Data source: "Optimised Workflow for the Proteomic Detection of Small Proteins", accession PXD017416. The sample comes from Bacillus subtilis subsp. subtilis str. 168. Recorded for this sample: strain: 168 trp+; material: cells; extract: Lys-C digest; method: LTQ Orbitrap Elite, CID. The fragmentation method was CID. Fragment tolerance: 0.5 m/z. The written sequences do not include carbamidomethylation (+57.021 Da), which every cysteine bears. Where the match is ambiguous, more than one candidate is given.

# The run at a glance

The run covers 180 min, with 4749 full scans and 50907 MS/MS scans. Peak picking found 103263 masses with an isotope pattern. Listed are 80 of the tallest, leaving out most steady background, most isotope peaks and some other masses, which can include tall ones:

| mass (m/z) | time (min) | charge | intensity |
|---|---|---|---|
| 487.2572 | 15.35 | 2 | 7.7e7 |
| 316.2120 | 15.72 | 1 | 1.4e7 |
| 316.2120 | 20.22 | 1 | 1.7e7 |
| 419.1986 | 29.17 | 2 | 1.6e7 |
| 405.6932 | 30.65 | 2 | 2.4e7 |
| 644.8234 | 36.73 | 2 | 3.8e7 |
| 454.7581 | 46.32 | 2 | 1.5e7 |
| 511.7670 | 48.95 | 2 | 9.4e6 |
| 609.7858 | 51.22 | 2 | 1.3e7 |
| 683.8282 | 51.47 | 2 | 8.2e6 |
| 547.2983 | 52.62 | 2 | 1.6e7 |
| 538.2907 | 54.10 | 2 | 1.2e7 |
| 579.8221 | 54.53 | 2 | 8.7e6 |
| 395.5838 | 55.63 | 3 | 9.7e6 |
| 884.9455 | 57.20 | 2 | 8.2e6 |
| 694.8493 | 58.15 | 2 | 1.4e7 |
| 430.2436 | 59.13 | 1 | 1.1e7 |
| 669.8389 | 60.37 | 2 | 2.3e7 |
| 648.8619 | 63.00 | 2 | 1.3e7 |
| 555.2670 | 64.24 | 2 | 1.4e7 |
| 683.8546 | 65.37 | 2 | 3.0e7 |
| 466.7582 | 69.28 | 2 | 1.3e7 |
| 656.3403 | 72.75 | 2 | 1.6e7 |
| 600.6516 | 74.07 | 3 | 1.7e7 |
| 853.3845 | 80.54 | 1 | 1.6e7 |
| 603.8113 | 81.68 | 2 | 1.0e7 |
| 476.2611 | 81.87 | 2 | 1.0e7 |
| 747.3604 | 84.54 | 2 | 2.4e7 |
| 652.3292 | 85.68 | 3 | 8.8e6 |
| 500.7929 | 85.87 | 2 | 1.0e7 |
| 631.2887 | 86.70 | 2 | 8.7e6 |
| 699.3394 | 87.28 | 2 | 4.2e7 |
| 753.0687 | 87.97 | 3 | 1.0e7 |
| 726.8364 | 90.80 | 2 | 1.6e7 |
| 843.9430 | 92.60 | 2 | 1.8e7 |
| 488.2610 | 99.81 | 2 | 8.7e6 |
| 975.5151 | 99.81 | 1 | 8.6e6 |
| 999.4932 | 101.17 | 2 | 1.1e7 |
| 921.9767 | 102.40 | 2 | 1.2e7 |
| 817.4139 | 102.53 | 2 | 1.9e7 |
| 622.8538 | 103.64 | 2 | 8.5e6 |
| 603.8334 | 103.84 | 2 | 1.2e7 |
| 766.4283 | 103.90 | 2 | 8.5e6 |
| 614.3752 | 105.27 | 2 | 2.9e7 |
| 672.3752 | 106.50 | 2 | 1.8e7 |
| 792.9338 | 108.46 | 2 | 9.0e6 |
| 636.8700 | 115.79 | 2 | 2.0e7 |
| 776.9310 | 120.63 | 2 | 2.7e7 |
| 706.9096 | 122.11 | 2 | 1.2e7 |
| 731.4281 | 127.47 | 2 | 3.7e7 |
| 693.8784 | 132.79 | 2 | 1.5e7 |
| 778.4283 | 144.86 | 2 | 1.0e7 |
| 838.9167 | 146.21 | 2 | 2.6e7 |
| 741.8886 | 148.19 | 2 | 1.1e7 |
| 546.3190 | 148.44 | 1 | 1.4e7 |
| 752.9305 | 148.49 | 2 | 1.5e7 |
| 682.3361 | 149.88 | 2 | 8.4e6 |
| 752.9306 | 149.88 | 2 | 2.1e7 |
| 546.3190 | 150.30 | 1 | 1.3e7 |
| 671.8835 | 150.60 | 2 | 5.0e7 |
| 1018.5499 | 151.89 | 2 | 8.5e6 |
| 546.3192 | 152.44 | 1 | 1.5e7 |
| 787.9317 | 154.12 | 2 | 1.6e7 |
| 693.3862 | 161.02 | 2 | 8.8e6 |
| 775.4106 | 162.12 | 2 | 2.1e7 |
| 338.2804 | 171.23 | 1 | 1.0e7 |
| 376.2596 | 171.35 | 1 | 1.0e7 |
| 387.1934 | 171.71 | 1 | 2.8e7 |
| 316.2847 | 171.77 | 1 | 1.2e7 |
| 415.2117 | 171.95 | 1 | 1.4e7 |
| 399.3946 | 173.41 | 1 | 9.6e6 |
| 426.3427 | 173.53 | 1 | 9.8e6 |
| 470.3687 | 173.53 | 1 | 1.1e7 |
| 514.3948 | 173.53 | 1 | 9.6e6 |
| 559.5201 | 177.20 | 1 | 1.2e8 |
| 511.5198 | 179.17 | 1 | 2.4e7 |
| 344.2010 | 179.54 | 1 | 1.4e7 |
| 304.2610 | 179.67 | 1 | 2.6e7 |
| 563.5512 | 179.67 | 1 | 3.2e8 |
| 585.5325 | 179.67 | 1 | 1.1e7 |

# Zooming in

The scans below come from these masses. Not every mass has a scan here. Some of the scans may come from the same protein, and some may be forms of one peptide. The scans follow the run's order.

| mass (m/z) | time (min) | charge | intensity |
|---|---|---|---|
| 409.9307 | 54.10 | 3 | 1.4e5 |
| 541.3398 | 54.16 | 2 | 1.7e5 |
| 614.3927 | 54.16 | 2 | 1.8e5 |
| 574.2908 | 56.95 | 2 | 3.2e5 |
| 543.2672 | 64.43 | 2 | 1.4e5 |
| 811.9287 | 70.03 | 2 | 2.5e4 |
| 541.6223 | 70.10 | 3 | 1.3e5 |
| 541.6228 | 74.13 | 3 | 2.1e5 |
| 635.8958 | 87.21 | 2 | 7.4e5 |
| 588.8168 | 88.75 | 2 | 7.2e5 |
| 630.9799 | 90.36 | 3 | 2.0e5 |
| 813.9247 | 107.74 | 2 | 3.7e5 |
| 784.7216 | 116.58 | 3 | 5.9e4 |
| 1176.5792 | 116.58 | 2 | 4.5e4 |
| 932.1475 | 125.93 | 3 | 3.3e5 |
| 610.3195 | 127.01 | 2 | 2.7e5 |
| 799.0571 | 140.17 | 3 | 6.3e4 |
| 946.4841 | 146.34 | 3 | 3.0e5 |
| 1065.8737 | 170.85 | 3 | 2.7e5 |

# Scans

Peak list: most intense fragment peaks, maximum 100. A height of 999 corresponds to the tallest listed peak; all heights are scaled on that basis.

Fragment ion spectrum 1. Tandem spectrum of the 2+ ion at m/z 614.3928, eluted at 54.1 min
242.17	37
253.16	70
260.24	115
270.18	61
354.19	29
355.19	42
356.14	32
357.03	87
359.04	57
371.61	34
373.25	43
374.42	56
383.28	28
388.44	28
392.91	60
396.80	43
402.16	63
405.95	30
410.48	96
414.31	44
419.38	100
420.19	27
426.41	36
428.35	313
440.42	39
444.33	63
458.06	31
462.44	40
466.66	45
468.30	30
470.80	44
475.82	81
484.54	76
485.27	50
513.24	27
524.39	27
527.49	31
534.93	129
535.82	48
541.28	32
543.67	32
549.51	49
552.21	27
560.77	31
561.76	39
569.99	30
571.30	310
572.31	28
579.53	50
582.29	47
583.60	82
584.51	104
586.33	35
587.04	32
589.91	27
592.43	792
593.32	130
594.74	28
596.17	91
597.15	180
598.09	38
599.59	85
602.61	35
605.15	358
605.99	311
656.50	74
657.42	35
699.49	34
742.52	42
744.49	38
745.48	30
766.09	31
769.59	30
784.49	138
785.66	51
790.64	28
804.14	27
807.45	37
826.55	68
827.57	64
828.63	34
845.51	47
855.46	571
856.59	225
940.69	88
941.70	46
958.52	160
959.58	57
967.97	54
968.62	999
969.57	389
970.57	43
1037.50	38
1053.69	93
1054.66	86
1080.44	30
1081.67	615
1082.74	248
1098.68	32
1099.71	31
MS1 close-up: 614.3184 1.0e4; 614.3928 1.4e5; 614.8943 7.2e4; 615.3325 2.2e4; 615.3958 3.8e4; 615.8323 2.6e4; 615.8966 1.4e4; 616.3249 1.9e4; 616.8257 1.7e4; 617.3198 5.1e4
Leading candidate: IRLTTAQALIK [secure]
Source protein: 3D-(3,5/4)-trihydroxycyclohexane-1,2-dione hydrolase (iolD, P42415)
Identified fragments: y(2) (260.24), y(3) (373.25), y(4) (444.33), y(7) (744.49), y(8) (845.51), y(9) (958.52), b(2) (270.18), b(3) (383.28), b(6) (656.50), b(7) (784.49), b(8) (855.46), b(8)^2+ (428.35), b(9) (968.62), b(10) (1081.67), b(2)-17 (253.16), a(10) (1053.69), prec-18^2+ (605.15), b(6) iso1 (657.42), b(7) iso1 (785.66), b(8) iso1 (856.59), y(9) iso1 (959.58), b(9) iso1 (969.57), b(10) iso1 (1082.74)

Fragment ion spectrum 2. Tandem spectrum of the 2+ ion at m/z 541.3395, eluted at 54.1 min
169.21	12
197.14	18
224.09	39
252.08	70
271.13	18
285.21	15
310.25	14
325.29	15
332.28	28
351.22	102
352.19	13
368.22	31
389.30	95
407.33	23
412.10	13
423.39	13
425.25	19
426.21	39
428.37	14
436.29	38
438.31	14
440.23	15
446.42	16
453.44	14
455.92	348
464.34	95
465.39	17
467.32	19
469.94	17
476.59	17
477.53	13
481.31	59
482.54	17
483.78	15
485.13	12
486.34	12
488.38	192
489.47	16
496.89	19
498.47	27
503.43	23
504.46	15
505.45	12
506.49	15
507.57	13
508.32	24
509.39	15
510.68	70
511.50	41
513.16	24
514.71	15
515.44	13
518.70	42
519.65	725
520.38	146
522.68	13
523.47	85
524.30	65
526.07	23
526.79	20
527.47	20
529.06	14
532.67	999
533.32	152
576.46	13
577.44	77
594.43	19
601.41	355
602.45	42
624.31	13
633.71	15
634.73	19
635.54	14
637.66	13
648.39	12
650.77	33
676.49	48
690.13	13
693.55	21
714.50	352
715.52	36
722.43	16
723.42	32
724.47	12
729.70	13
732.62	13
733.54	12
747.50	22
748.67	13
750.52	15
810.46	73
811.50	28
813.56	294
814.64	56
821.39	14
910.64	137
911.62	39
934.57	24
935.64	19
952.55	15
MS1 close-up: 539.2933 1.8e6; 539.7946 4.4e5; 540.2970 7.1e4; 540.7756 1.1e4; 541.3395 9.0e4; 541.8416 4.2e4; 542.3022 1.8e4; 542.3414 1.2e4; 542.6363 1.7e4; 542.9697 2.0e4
Leading candidate: K[+43.0058]PVILVGGGAK [favoured]; else [+43.0058]-KPVILVGGGAK [outside chance]
Source protein: 3D-(3,5/4)-trihydroxycyclohexane-1,2-dione hydrolase (iolD, P42415)
Identified fragments (best match): y(4) (332.28), y(5) (389.30), y(6) (488.38), y(7) (601.41), y(8) (714.50), y(9) (813.56), y(9)^2+ (407.33), y(10) (910.64), y(10)^2+ (455.92), b(3) (368.22), b(4) (481.31), b(6) (693.55), b(2)-17 (252.08), b(3)-17 (351.22), b(4)-17 (464.34), b(5)-17 (577.44), b(6)-17 (676.49), prec-18^2+ (532.67), prec-17^2+ (533.32), b(3)-17 iso1 (352.19), b(4)-17 iso1 (465.39), y(6) iso1 (489.47), y(7) iso1 (602.45), y(8) iso1 (715.52), y(9) iso1 (814.64), y(10) iso1 (911.62)

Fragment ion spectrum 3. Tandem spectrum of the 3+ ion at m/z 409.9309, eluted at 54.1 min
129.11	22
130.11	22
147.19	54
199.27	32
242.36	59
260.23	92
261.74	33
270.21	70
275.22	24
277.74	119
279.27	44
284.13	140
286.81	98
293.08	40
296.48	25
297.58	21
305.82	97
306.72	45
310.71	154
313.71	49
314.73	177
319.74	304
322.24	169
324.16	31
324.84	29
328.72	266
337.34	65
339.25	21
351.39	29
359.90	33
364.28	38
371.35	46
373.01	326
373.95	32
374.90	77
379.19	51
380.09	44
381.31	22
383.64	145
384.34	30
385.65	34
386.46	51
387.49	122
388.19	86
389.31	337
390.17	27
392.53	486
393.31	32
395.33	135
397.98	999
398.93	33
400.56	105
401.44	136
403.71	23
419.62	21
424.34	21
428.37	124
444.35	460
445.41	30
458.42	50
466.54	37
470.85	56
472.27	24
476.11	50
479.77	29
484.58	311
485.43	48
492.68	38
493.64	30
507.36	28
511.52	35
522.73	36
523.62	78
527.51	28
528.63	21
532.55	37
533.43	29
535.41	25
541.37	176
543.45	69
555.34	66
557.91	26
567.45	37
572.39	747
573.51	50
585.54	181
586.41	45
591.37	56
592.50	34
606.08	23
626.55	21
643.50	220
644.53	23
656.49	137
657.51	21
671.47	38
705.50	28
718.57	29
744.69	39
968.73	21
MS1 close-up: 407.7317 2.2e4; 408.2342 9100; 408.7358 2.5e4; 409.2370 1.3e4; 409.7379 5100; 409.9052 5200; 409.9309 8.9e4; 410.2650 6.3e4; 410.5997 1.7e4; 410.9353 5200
Same neutral mass as scan 1, in a different charge state and at about the same time. Recurring here: that scan's b(2), b(6), b(8)^2+, b(9), y(2) and y(4).
Leading candidate: IRLTTAQALIK [secure]
Source protein: 3D-(3,5/4)-trihydroxycyclohexane-1,2-dione hydrolase (iolD, P42415)
Identified fragments: y(1) (147.19), y(2) (260.23), y(4) (444.35), y(5) (572.39), y(5)^2+ (286.81), y(6) (643.50), y(6)^2+ (322.24), y(7)^2+ (373.01), b(2) (270.21), b(5) (585.54), b(6) (656.49), b(6)^2+ (328.72), b(7)^2+ (392.53), b(8)^2+ (428.37), b(9) (968.73), b(10)^2+ (541.37), b(6)-18^2+ (319.74), b(4) or b(9)^2+ (484.58), y(4) iso1 (445.41), y(5) iso1 (573.51), b(5) iso1 (586.41), y(6) iso1 (644.53), b(6) iso1 (657.51)

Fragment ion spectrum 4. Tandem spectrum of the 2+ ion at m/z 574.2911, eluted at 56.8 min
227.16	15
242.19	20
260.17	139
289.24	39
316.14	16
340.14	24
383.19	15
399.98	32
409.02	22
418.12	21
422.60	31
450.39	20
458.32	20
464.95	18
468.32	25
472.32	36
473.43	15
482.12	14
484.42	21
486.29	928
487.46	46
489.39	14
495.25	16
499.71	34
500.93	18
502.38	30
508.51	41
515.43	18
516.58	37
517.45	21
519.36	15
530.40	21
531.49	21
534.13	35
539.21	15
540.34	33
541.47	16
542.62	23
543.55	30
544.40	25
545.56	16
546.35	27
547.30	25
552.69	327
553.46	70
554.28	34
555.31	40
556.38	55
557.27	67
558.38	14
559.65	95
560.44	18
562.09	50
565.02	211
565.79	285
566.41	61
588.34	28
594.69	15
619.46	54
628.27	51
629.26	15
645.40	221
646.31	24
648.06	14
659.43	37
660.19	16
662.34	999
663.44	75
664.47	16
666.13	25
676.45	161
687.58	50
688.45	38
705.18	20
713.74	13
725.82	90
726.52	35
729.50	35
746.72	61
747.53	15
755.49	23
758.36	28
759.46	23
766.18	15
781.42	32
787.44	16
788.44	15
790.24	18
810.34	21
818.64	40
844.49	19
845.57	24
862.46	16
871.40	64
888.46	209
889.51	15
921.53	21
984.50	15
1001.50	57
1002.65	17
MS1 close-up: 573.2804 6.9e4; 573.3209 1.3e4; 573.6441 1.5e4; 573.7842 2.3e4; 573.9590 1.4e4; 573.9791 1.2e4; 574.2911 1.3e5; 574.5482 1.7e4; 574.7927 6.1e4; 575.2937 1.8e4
Leading candidate: [+43.0058]-REAFDPEIK [uncertain]
Source protein: 3D-(3,5/4)-trihydroxycyclohexane-1,2-dione hydrolase (iolD, P42415), if the peptide is right
Identified fragments: y(2) (260.17), y(4) (486.29), b(4) (547.30), b(5) (662.34), b(7) (888.46), b(8) (1001.50), y(2)-18 (242.19), y(4)-18 (468.32), b(5)-17 (645.40), b(7)-17 (871.40), prec-18^2+ (565.02), y(4) iso1 (487.46), b(5)-17 iso1 (646.31), b(5) iso1 (663.44), b(7) iso1 (889.51), b(8) iso1 (1002.65)

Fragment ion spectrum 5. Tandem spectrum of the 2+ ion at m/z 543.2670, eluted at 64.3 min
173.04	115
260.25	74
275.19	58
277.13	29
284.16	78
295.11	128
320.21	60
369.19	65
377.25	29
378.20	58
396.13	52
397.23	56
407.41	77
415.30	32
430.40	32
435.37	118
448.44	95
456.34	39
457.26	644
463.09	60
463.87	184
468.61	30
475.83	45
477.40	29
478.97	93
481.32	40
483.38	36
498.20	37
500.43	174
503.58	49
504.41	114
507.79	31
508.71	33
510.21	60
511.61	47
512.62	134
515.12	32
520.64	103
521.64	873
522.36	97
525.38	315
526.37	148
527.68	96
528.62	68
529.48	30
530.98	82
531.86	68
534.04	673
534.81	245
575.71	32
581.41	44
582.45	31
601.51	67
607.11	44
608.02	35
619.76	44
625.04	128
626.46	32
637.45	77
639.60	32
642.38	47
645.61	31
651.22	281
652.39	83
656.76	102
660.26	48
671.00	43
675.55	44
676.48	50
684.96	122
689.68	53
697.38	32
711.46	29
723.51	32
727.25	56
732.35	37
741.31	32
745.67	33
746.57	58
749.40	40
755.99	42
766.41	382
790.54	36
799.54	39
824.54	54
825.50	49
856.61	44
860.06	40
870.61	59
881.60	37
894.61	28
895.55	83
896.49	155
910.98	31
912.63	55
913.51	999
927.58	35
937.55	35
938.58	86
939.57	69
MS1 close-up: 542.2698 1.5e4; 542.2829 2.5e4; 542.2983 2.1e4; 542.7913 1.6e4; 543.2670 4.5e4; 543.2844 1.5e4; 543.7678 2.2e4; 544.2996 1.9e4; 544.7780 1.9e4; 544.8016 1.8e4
Leading candidate: TAFDFDKAK[+43.0058] [uncertain]; else TAFDFDK[+43.0058]AK [outside chance]
Source protein: 3D-(3,5/4)-trihydroxycyclohexane-1,2-dione hydrolase (iolD, P42415)
Identified fragments (best match): y(4) (504.41), y(5) (651.22), y(6) (766.41), y(7) (913.51), y(7)^2+ (457.26), b(2) (173.04), b(3) (320.21), b(4) (435.37), b(6) (697.38), b(8) (896.49), y(7)-18 (895.55), prec-18^2+ (534.04), y(5) iso1 (652.39)

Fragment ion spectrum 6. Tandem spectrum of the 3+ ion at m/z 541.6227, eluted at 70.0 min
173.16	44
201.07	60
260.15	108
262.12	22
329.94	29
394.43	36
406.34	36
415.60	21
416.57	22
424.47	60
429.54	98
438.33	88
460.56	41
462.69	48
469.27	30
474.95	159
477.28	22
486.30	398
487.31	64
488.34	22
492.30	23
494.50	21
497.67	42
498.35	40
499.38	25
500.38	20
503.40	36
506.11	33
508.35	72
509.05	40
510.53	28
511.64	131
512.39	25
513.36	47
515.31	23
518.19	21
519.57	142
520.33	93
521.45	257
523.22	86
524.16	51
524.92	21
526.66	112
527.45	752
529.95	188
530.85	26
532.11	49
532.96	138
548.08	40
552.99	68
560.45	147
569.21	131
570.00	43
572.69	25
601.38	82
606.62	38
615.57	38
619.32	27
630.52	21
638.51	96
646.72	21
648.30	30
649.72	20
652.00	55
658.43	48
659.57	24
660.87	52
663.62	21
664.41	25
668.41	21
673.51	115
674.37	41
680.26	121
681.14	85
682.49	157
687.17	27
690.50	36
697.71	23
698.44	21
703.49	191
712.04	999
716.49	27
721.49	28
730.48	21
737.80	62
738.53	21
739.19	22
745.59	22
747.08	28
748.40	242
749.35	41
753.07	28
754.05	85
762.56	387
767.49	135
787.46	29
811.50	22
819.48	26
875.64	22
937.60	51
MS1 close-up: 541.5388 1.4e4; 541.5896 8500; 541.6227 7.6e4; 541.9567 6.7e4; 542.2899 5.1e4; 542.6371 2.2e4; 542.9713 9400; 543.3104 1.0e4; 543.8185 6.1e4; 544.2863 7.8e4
Leading candidate: VTFK[+43.0058]REAFDPEIK [favoured]
Source protein: 3D-(3,5/4)-trihydroxycyclohexane-1,2-dione hydrolase (iolD, P42415), if the peptide is right
Identified fragments: y(2) (260.15), y(4) (486.30), y(5) (601.38), y(6) (748.40), y(7) (819.48), y(8)^2+ (474.95), y(10)^2+ (638.51), y(11)^2+ (712.04), y(12)^2+ (762.56), b(2) (201.07), b(7)^2+ (438.33), b(8)^2+ (511.64), b(9)^2+ (569.21), b(11)^2+ (682.49), b(9)-18^2+ (560.45), b(11)-18^2+ (673.51), a(2) (173.16), y(4) iso1 (487.31), y(6) iso1 (749.35)

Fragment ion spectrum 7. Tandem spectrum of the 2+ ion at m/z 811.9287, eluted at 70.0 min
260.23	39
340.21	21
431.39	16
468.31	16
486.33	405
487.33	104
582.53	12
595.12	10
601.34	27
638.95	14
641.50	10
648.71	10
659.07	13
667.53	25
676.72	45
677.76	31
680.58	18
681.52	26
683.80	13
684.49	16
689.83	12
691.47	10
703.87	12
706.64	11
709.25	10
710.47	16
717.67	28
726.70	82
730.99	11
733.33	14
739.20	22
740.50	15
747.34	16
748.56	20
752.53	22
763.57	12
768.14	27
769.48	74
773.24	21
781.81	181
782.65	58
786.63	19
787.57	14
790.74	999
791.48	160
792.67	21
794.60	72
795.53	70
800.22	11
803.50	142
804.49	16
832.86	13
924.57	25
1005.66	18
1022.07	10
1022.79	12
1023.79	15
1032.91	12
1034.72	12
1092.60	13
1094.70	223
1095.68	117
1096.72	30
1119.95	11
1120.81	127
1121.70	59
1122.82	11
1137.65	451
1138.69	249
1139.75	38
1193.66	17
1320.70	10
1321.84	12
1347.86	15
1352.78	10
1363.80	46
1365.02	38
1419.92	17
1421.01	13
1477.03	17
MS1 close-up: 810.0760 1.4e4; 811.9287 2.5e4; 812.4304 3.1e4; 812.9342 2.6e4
Leading candidate: [+43.0058]-VTFKREAFDPEIK [favoured]
Source protein: 3D-(3,5/4)-trihydroxycyclohexane-1,2-dione hydrolase (iolD, P42415), if the peptide is right
Identified fragments: y(2) (260.23), y(4) (486.33), y(5) (601.34), b(9) (1137.65), b(11) (1363.80), y(11)-18^2+ (681.52), b(9)-17 (1120.81), y(4) iso1 (487.33), b(9)-17 iso1 (1121.70), b(9) iso1 (1138.69)

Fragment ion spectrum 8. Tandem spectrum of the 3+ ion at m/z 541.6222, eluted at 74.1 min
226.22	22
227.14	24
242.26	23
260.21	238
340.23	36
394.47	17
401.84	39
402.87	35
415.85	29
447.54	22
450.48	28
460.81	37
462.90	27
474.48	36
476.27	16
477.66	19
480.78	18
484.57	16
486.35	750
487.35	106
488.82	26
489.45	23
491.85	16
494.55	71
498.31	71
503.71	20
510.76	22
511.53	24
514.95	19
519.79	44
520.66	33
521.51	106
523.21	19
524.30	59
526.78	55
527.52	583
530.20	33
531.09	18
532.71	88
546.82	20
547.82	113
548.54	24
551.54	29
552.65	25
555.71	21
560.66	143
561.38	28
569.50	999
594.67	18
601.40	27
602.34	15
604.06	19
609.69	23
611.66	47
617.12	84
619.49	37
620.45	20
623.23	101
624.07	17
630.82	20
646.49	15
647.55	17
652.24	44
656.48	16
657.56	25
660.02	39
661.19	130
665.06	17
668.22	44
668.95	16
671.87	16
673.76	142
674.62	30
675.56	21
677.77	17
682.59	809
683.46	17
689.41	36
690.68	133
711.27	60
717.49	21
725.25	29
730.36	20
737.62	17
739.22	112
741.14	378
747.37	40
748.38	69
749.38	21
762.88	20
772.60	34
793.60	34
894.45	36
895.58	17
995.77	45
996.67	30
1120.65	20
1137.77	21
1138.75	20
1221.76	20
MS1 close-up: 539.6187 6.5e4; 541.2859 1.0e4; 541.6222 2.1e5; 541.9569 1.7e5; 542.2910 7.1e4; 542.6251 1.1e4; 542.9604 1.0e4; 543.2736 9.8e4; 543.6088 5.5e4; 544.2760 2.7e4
Leading candidate: [+43.0058]-VTFKREAFDPEIK [probable]
Source protein: 3D-(3,5/4)-trihydroxycyclohexane-1,2-dione hydrolase (iolD, P42415)
Identified fragments: y(2) (260.21), y(4) (486.35), y(5) (601.40), y(6) (748.38), y(10)^2+ (617.12), y(11)^2+ (690.68), y(12)^2+ (741.14), b(9)^2+ (569.50), b(11)^2+ (682.59), b(12)^2+ (739.22), b(9)-18^2+ or b(9)-17^2+ (560.66), b(11)-18^2+ or b(11)-17^2+ (673.76), y(4) iso1 (487.35), y(6) iso1 (749.38)

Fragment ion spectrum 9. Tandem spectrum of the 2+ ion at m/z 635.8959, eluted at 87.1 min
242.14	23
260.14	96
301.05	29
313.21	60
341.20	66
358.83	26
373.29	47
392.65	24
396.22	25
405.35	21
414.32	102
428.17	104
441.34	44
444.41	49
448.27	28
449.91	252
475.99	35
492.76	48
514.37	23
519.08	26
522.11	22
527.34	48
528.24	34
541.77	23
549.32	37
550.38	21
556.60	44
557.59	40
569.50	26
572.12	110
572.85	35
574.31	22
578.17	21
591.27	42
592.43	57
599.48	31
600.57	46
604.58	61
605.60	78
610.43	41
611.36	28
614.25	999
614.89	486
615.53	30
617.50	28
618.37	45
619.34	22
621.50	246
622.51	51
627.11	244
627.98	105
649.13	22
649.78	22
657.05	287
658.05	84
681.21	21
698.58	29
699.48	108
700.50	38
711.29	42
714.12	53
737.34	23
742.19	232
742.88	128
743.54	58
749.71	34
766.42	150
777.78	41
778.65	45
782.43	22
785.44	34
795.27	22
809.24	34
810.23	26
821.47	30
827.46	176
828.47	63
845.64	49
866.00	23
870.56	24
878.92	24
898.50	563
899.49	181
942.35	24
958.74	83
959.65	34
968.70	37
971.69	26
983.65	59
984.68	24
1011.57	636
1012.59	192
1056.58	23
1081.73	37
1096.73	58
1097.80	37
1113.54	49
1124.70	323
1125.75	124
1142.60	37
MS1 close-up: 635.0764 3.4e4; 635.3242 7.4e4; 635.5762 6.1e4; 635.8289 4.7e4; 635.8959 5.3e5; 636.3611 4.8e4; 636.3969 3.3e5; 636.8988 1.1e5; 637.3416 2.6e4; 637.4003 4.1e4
Compared with scan 1, the neutral mass is about 43.01 Da heavier. The peaks in common include scan 1's y(2), y(3), y(4) and y(9). Moved by the same mass, divided by the ion's charge: scan 1's b(2) to 313.21, b(6) to 699.48, b(7) to 827.46, b(8) to 898.50, b(8)^2+ to 449.91.
Leading candidate: [+43.0058]-IRLTTAQALIK [probable]
Source protein: 3D-(3,5/4)-trihydroxycyclohexane-1,2-dione hydrolase (iolD, P42415)
Identified fragments: y(2) (260.14), y(3) (373.29), y(4) (444.41), y(9) (958.74), b(2) (313.21), b(4) (527.34), b(6) (699.48), b(7) (827.46), b(8) (898.50), b(8)^2+ (449.91), b(9) (1011.57), b(10) (1124.70), y(2)-18 (242.14), b(5)-18 (610.43), b(7)^2+ or y(8)-18^2+ (414.32), prec-18^2+ (627.11), b(6) iso1 (700.50), b(8) iso1 (899.49), y(9) iso1 (959.65), b(9) iso1 (1012.59), b(10) iso1 (1125.75)

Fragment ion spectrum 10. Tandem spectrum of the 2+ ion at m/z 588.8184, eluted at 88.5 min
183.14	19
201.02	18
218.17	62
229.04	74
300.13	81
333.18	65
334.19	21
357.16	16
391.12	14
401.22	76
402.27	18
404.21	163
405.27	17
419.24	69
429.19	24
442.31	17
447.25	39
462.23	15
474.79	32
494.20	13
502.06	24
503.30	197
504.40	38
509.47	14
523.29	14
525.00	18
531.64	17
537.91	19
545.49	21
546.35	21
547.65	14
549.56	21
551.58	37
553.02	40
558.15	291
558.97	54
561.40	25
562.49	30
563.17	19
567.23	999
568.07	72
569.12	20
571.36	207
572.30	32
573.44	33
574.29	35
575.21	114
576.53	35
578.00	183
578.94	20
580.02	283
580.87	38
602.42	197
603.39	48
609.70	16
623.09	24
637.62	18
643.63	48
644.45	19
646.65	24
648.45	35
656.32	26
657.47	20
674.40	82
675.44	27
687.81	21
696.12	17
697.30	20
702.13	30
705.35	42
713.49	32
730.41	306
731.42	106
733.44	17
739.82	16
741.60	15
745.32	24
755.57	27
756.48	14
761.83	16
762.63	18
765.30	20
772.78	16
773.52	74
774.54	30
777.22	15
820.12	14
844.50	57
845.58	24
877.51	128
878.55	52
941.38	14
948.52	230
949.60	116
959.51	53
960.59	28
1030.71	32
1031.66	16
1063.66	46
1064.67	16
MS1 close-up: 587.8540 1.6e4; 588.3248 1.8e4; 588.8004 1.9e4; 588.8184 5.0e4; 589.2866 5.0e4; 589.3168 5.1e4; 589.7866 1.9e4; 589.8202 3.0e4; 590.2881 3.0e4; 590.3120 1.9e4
Leading candidate: LDAFQVVADAK [secure]
Source protein: 3D-(3,5/4)-trihydroxycyclohexane-1,2-dione hydrolase (iolD, P42415)
Identified fragments: y(2) (218.17), y(3) (333.18), y(4) (404.21), y(5) (503.30), y(6) (602.42), y(7) (730.41), y(8) (877.51), y(9) (948.52), y(9)^2+ (474.79), y(10) (1063.66), b(2) (229.04), b(3) (300.13), b(4) (447.25), b(5) (575.21), b(6) (674.40), b(7) (773.52), b(8) (844.50), b(9) (959.51), y(7)-17 (713.49), b(4)-18 (429.19), b(6)-18 (656.32), a(4) (419.24), prec-18^2+ (580.02), y(4) iso1 (405.27), y(5) iso1 (504.40), y(6) iso1 (603.39), b(6) iso1 (675.44), y(7) iso1 (731.42), b(7) iso1 (774.54), b(8) iso1 (845.58), y(8) iso1 (878.55), y(9) iso1 (949.60), b(9) iso1 (960.59), y(10) iso1 (1064.67)

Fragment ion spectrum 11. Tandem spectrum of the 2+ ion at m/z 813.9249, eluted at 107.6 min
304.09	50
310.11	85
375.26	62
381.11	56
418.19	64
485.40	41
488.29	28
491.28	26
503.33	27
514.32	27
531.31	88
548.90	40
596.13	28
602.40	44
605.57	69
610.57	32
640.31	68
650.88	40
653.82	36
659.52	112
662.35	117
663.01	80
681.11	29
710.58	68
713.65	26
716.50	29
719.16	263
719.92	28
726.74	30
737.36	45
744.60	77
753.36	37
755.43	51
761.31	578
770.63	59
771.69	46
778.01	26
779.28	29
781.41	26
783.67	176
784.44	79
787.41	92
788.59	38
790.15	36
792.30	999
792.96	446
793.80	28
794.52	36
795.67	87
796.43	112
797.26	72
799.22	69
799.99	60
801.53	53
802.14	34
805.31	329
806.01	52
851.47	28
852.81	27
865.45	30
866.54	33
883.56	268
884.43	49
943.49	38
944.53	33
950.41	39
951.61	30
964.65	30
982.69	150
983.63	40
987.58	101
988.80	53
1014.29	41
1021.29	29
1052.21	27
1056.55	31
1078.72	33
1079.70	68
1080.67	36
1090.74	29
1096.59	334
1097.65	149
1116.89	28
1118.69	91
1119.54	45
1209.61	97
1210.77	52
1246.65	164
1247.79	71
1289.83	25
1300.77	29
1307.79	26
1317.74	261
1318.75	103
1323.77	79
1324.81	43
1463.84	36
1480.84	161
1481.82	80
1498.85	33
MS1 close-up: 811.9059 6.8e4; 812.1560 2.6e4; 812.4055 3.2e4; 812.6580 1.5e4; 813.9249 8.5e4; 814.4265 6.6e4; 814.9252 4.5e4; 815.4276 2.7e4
Leading candidate: [+43.0058]-FLNINVSRMQAYK [probable]
Source protein: 3D-(3,5/4)-trihydroxycyclohexane-1,2-dione hydrolase (iolD, P42415)
Identified fragments: y(2) (310.11), y(3) (381.11), y(5) (640.31), y(6) (796.43), y(7) (883.56), y(8) (982.69), y(9) (1096.59), y(10) (1209.61), y(11) (1323.77), y(11)^2+ (662.35), y(12)^2+ (719.16), b(2) (304.09), b(3) (418.19), b(4) (531.31), b(6) (744.60), b(8) (987.58), b(9) (1118.69), b(10) (1246.65), b(11) (1317.74), b(11)^2+ (659.52), b(12) (1480.84), y(4)-18 (491.28), y(7)-18 (865.45), y(7)-17 (866.54), b(4)-17 (514.32), b(11)-17 (1300.77), b(12)-17 (1463.84), a(4) (503.33), prec-18^2+ (805.31), y(6) iso1 (797.26), y(7) iso1 (884.43), y(8) iso1 (983.63), y(9) iso1 (1097.65), b(9) iso1 (1119.54), y(10) iso1 (1210.77), b(10) iso1 (1247.79), b(11) iso1 (1318.75), y(11) iso1 (1324.81), b(12) iso1 (1481.82)

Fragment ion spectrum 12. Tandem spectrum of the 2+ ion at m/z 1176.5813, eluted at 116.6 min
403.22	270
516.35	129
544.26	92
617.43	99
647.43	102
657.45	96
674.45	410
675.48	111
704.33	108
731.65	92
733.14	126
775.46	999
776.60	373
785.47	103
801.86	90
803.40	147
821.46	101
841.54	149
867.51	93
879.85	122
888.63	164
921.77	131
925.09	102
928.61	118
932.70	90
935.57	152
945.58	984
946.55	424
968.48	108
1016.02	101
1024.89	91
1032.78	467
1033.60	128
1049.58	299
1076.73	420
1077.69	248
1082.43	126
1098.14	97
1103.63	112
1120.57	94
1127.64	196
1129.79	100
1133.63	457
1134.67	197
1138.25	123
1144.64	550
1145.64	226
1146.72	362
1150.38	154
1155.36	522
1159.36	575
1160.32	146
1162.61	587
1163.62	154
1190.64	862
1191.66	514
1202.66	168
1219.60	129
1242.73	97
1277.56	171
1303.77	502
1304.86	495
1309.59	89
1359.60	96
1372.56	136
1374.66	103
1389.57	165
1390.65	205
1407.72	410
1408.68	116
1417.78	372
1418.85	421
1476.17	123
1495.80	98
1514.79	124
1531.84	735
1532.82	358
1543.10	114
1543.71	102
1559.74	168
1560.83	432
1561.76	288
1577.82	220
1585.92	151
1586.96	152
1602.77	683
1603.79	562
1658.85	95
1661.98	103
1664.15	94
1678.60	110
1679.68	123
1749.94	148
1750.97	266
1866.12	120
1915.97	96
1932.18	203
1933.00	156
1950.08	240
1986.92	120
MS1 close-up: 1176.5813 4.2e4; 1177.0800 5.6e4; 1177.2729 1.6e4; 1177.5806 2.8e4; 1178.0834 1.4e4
Leading candidate: STVEADFANNLGGMGITGTLAANK [secure]
Source protein: 3D-(3,5/4)-trihydroxycyclohexane-1,2-dione hydrolase (iolD, P42415)
Identified fragments: y(4) (403.22), y(5) (516.35), y(6) (617.43), y(7) (674.45), y(8) (775.46), y(9) (888.63), y(10) (945.58), y(11) (1076.73), y(12) (1133.63), y(13) (1190.64), y(14) (1303.77), y(15) (1417.78), y(16) (1531.84), y(17) (1602.77), y(18) (1749.94), y(20)^2+ (968.48), b(8) (821.46), b(9) (935.57), b(10) (1049.58), b(11) (1162.61), b(12) (1219.60), b(14) (1407.72), b(16) (1577.82), b(20) (1950.08), y(16)-17 (1514.79), b(8)-18 (803.40), b(11)-18 (1144.64), b(12)-17 (1202.66), b(14)-18 (1389.57), b(14)-17 (1390.65), b(16)-18 (1559.74), y(7) iso1 (675.48), y(8) iso1 (776.60), y(10) iso1 (946.55), y(11) iso1 (1077.69), y(12) iso1 (1134.67), b(11) iso1 (1163.62), y(13) iso1 (1191.66), y(14) iso1 (1304.86), b(14) iso1 (1408.68), y(16) iso1 (1532.82), y(17) iso1 (1603.79)

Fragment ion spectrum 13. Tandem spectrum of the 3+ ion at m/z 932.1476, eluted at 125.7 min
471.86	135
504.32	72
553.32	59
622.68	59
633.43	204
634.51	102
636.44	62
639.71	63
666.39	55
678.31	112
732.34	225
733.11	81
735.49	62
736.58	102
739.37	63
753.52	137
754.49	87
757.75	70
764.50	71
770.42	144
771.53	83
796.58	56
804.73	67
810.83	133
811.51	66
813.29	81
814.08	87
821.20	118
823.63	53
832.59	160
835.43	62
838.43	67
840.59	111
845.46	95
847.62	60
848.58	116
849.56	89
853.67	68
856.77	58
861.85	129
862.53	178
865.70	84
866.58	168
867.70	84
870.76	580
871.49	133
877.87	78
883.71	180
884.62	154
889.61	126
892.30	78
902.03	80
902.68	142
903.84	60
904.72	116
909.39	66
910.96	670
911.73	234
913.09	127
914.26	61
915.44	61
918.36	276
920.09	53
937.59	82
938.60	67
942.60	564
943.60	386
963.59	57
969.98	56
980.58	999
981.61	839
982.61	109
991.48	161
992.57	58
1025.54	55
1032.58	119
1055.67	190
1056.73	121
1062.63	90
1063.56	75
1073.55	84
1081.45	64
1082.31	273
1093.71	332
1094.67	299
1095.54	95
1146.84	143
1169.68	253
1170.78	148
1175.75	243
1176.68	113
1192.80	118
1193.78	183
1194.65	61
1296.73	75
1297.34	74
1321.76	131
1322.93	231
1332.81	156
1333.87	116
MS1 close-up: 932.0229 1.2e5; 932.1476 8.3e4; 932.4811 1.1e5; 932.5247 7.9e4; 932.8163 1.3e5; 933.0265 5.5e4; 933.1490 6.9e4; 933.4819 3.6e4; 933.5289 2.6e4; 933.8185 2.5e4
Leading candidate: YSGARDELVAISEAYNIPLVETQAGK [secure]
Source protein: 3D-(3,5/4)-trihydroxycyclohexane-1,2-dione hydrolase (iolD, P42415)
Identified fragments: y(5) (504.32), y(6) (633.43), y(8) (845.46), y(9) (942.60), y(9)^2+ (471.86), y(10) (1055.67), y(11) (1169.68), y(12) (1332.81), y(17)^2+ (902.68), b(9) (991.48), b(10) (1062.63), b(11) (1175.75), b(16)^2+ (870.76), a(9) (963.59), y(7) or b(14)^2+ (732.34), y(6) iso1 (634.51), y(9) iso1 (943.60), b(9) iso1 (992.57), y(10) iso1 (1056.73), b(10) iso1 (1063.56), y(11) iso1 (1170.78), b(11) iso1 (1176.68), y(12) iso1 (1333.87)

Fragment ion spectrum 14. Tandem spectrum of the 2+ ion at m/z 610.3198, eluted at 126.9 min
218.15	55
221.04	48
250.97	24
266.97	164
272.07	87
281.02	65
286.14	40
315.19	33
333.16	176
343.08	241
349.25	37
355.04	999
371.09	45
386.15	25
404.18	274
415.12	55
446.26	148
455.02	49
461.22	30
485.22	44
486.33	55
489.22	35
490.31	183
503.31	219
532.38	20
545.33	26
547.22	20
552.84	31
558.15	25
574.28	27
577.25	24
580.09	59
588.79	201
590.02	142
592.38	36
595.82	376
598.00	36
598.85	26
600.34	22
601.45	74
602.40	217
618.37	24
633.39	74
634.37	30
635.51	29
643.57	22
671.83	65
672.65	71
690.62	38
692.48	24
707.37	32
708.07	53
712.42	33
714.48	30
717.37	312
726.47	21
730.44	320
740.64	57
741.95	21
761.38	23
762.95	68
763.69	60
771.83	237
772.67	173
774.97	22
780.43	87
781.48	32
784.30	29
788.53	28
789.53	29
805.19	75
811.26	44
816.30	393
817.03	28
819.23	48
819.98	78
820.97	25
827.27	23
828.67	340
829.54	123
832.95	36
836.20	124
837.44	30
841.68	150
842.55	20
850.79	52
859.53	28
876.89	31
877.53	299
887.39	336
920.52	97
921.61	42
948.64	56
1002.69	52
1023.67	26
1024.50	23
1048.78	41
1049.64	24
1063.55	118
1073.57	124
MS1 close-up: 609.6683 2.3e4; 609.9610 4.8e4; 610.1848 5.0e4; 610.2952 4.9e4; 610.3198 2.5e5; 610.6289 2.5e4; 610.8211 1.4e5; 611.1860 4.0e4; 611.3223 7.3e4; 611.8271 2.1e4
Compared with scan 10, the neutral mass is about 43.00 Da heavier. Recurring here: scan 10's y(2), y(3), y(4), y(5), y(6), y(7), y(8) and y(10). Moved by the same mass: that scan's b(2) to 272.07, b(3) to 343.08, b(4) to 490.31, b(5) to 618.37, b(6) to 717.37.
Leading candidate: [+43.0058]-LDAFQVVADAK [probable]
Source protein: 3D-(3,5/4)-trihydroxycyclohexane-1,2-dione hydrolase (iolD, P42415)
Identified fragments: y(2) (218.15), y(3) (333.16), y(4) (404.18), y(5) (503.31), y(6) (602.40), y(7) (730.44), y(8) (877.53), y(10) (1063.55), b(2) (272.07), b(3) (343.08), b(4) (490.31), b(5) (618.37), b(6) (717.37), b(7) (816.30), b(8) (887.39), b(10) (1073.57), y(7)-18 (712.42), b(5)-18 (600.34)

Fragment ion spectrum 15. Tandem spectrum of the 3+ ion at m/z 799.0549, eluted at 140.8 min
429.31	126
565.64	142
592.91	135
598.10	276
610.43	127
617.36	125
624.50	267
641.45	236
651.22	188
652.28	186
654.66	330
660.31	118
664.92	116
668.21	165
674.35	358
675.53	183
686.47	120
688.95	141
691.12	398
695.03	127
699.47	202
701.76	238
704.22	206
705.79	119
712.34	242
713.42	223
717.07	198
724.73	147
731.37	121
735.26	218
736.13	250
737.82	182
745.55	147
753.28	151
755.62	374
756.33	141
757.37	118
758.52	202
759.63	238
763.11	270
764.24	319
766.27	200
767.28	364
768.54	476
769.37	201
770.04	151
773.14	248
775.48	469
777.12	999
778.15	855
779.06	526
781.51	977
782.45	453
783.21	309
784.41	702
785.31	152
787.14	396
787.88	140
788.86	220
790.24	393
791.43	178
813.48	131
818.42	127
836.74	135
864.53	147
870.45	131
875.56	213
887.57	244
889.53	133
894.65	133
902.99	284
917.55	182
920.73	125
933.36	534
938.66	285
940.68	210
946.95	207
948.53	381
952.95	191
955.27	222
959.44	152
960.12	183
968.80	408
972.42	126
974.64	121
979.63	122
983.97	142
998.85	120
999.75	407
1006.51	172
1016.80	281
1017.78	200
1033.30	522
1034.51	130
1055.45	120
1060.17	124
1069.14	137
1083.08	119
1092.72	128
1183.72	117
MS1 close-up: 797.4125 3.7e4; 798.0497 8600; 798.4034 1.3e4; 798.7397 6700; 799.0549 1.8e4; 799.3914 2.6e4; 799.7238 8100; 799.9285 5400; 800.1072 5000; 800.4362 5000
Leading candidate: [+43.0058]-STVEADFANNLGGMGITGTLAANK [outside chance]
Source protein: 3D-(3,5/4)-trihydroxycyclohexane-1,2-dione hydrolase (iolD, P42415), if the peptide is right
Identified fragments: y(6) (617.36), y(7) (674.35), y(8) (775.48), y(18)^2+ (875.56), y(19)^2+ (933.36), y(20)^2+ (968.80), y(21)^2+ (1033.30), b(13)^2+ (660.31), b(19)^2+ (940.68), y(7) iso1 (675.53)

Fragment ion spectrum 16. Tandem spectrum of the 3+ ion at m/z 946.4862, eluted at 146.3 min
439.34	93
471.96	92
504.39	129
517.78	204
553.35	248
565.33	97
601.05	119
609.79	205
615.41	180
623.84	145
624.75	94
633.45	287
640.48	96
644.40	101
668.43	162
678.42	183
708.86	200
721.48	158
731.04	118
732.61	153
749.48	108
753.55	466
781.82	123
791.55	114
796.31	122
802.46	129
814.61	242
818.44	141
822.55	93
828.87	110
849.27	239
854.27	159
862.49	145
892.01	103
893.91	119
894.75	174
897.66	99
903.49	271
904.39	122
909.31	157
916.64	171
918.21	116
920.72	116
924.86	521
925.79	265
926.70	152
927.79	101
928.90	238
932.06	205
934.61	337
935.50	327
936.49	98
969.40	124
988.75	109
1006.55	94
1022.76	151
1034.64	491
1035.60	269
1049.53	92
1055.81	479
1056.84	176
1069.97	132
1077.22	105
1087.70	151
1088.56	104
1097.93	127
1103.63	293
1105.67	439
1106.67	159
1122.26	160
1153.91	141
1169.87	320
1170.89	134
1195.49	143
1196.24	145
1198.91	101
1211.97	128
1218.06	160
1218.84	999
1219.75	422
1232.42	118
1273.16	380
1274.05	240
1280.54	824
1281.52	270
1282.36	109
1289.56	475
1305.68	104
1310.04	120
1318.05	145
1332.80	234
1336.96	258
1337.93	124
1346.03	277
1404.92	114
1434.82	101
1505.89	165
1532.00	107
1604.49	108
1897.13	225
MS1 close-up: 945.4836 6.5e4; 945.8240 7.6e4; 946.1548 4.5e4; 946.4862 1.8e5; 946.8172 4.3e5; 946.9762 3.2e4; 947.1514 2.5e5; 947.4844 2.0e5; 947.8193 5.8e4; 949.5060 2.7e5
Relative to scan 13, this peptide measures about 43.02 Da heavier. Shared peaks include scan 13's y(5), y(6), y(9)^2+, y(10), y(11) and y(12). Shifted by that mass, divided by the ion's charge: that scan's b(9) to 1034.64, b(10) to 1105.67, b(16)^2+ to 892.01.
Leading candidate: [+43.0058]-YSGARDELVAISEAYNIPLVETQAGK [favoured]
Source protein: 3D-(3,5/4)-trihydroxycyclohexane-1,2-dione hydrolase (iolD, P42415), if the peptide is right
Identified fragments: y(5) (504.39), y(6) (633.45), y(7) (732.61), y(9)^2+ (471.96), y(10) (1055.81), y(11) (1169.87), y(12) (1332.80), y(24)^2+ (1273.16), b(7) (822.55), b(9) (1034.64), b(10) (1105.67), b(10)^2+ (553.35), b(12) (1305.68), b(13) (1434.82), b(14) (1505.89), b(14)^2+ (753.55), b(16)^2+ (892.01), b(24)^2+ (1318.05), y(6)-18 (615.41), b(9) iso1 (1035.60), y(10) iso1 (1056.84), b(10) iso1 (1106.67), y(11) iso1 (1170.89)

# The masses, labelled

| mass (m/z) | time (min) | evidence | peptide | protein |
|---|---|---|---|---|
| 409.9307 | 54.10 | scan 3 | IRLTTAQALIK | iolD |
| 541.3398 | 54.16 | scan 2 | K[+43.0058]PVILVGGGAK (site uncertain) | iolD |
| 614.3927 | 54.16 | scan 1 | IRLTTAQALIK | iolD |
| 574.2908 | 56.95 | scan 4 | [+43.0058]-REAFDPEIK (only a guess) | iolD, if the peptide is right |
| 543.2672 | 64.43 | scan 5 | TAFDFDKAK[+43.0058] (site uncertain) | iolD |
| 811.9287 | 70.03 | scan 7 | [+43.0058]-VTFKREAFDPEIK (uncertain) | iolD, if the peptide is right |
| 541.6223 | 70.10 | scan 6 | VTFK[+43.0058]REAFDPEIK (uncertain) | iolD, if the peptide is right |
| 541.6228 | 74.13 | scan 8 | [+43.0058]-VTFKREAFDPEIK | iolD |
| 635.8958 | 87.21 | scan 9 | [+43.0058]-IRLTTAQALIK | iolD |
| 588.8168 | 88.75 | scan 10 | LDAFQVVADAK | iolD |
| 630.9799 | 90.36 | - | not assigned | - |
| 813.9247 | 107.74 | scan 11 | [+43.0058]-FLNINVSRMQAYK | iolD |
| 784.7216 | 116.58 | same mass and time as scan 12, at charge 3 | STVEADFANNLGGMGITGTLAANK | iolD |
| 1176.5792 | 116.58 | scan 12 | STVEADFANNLGGMGITGTLAANK | iolD |
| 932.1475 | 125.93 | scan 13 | YSGARDELVAISEAYNIPLVETQAGK | iolD |
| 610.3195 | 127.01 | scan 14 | [+43.0058]-LDAFQVVADAK | iolD |
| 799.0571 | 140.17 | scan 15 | [+43.0058]-STVEADFANNLGGMGITGTLAANK (only a guess) | iolD, if the peptide is right |
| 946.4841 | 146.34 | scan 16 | [+43.0058]-YSGARDELVAISEAYNIPLVETQAGK (uncertain) | iolD, if the peptide is right |
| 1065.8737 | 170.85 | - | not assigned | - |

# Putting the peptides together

- Scans 1, 2, 3, 5, 8, 9, 10, 11, 12, 13 and 14: 8 peptides of 3D-(3,5/4)-trihydroxycyclohexane-1,2-dione hydrolase (iolD, P42415). These scans cover residues 5-15, 232-292, 316-348 and 386-398 of its 637 residues. Scans 4, 6, 7, 15 and 16 may belong here too.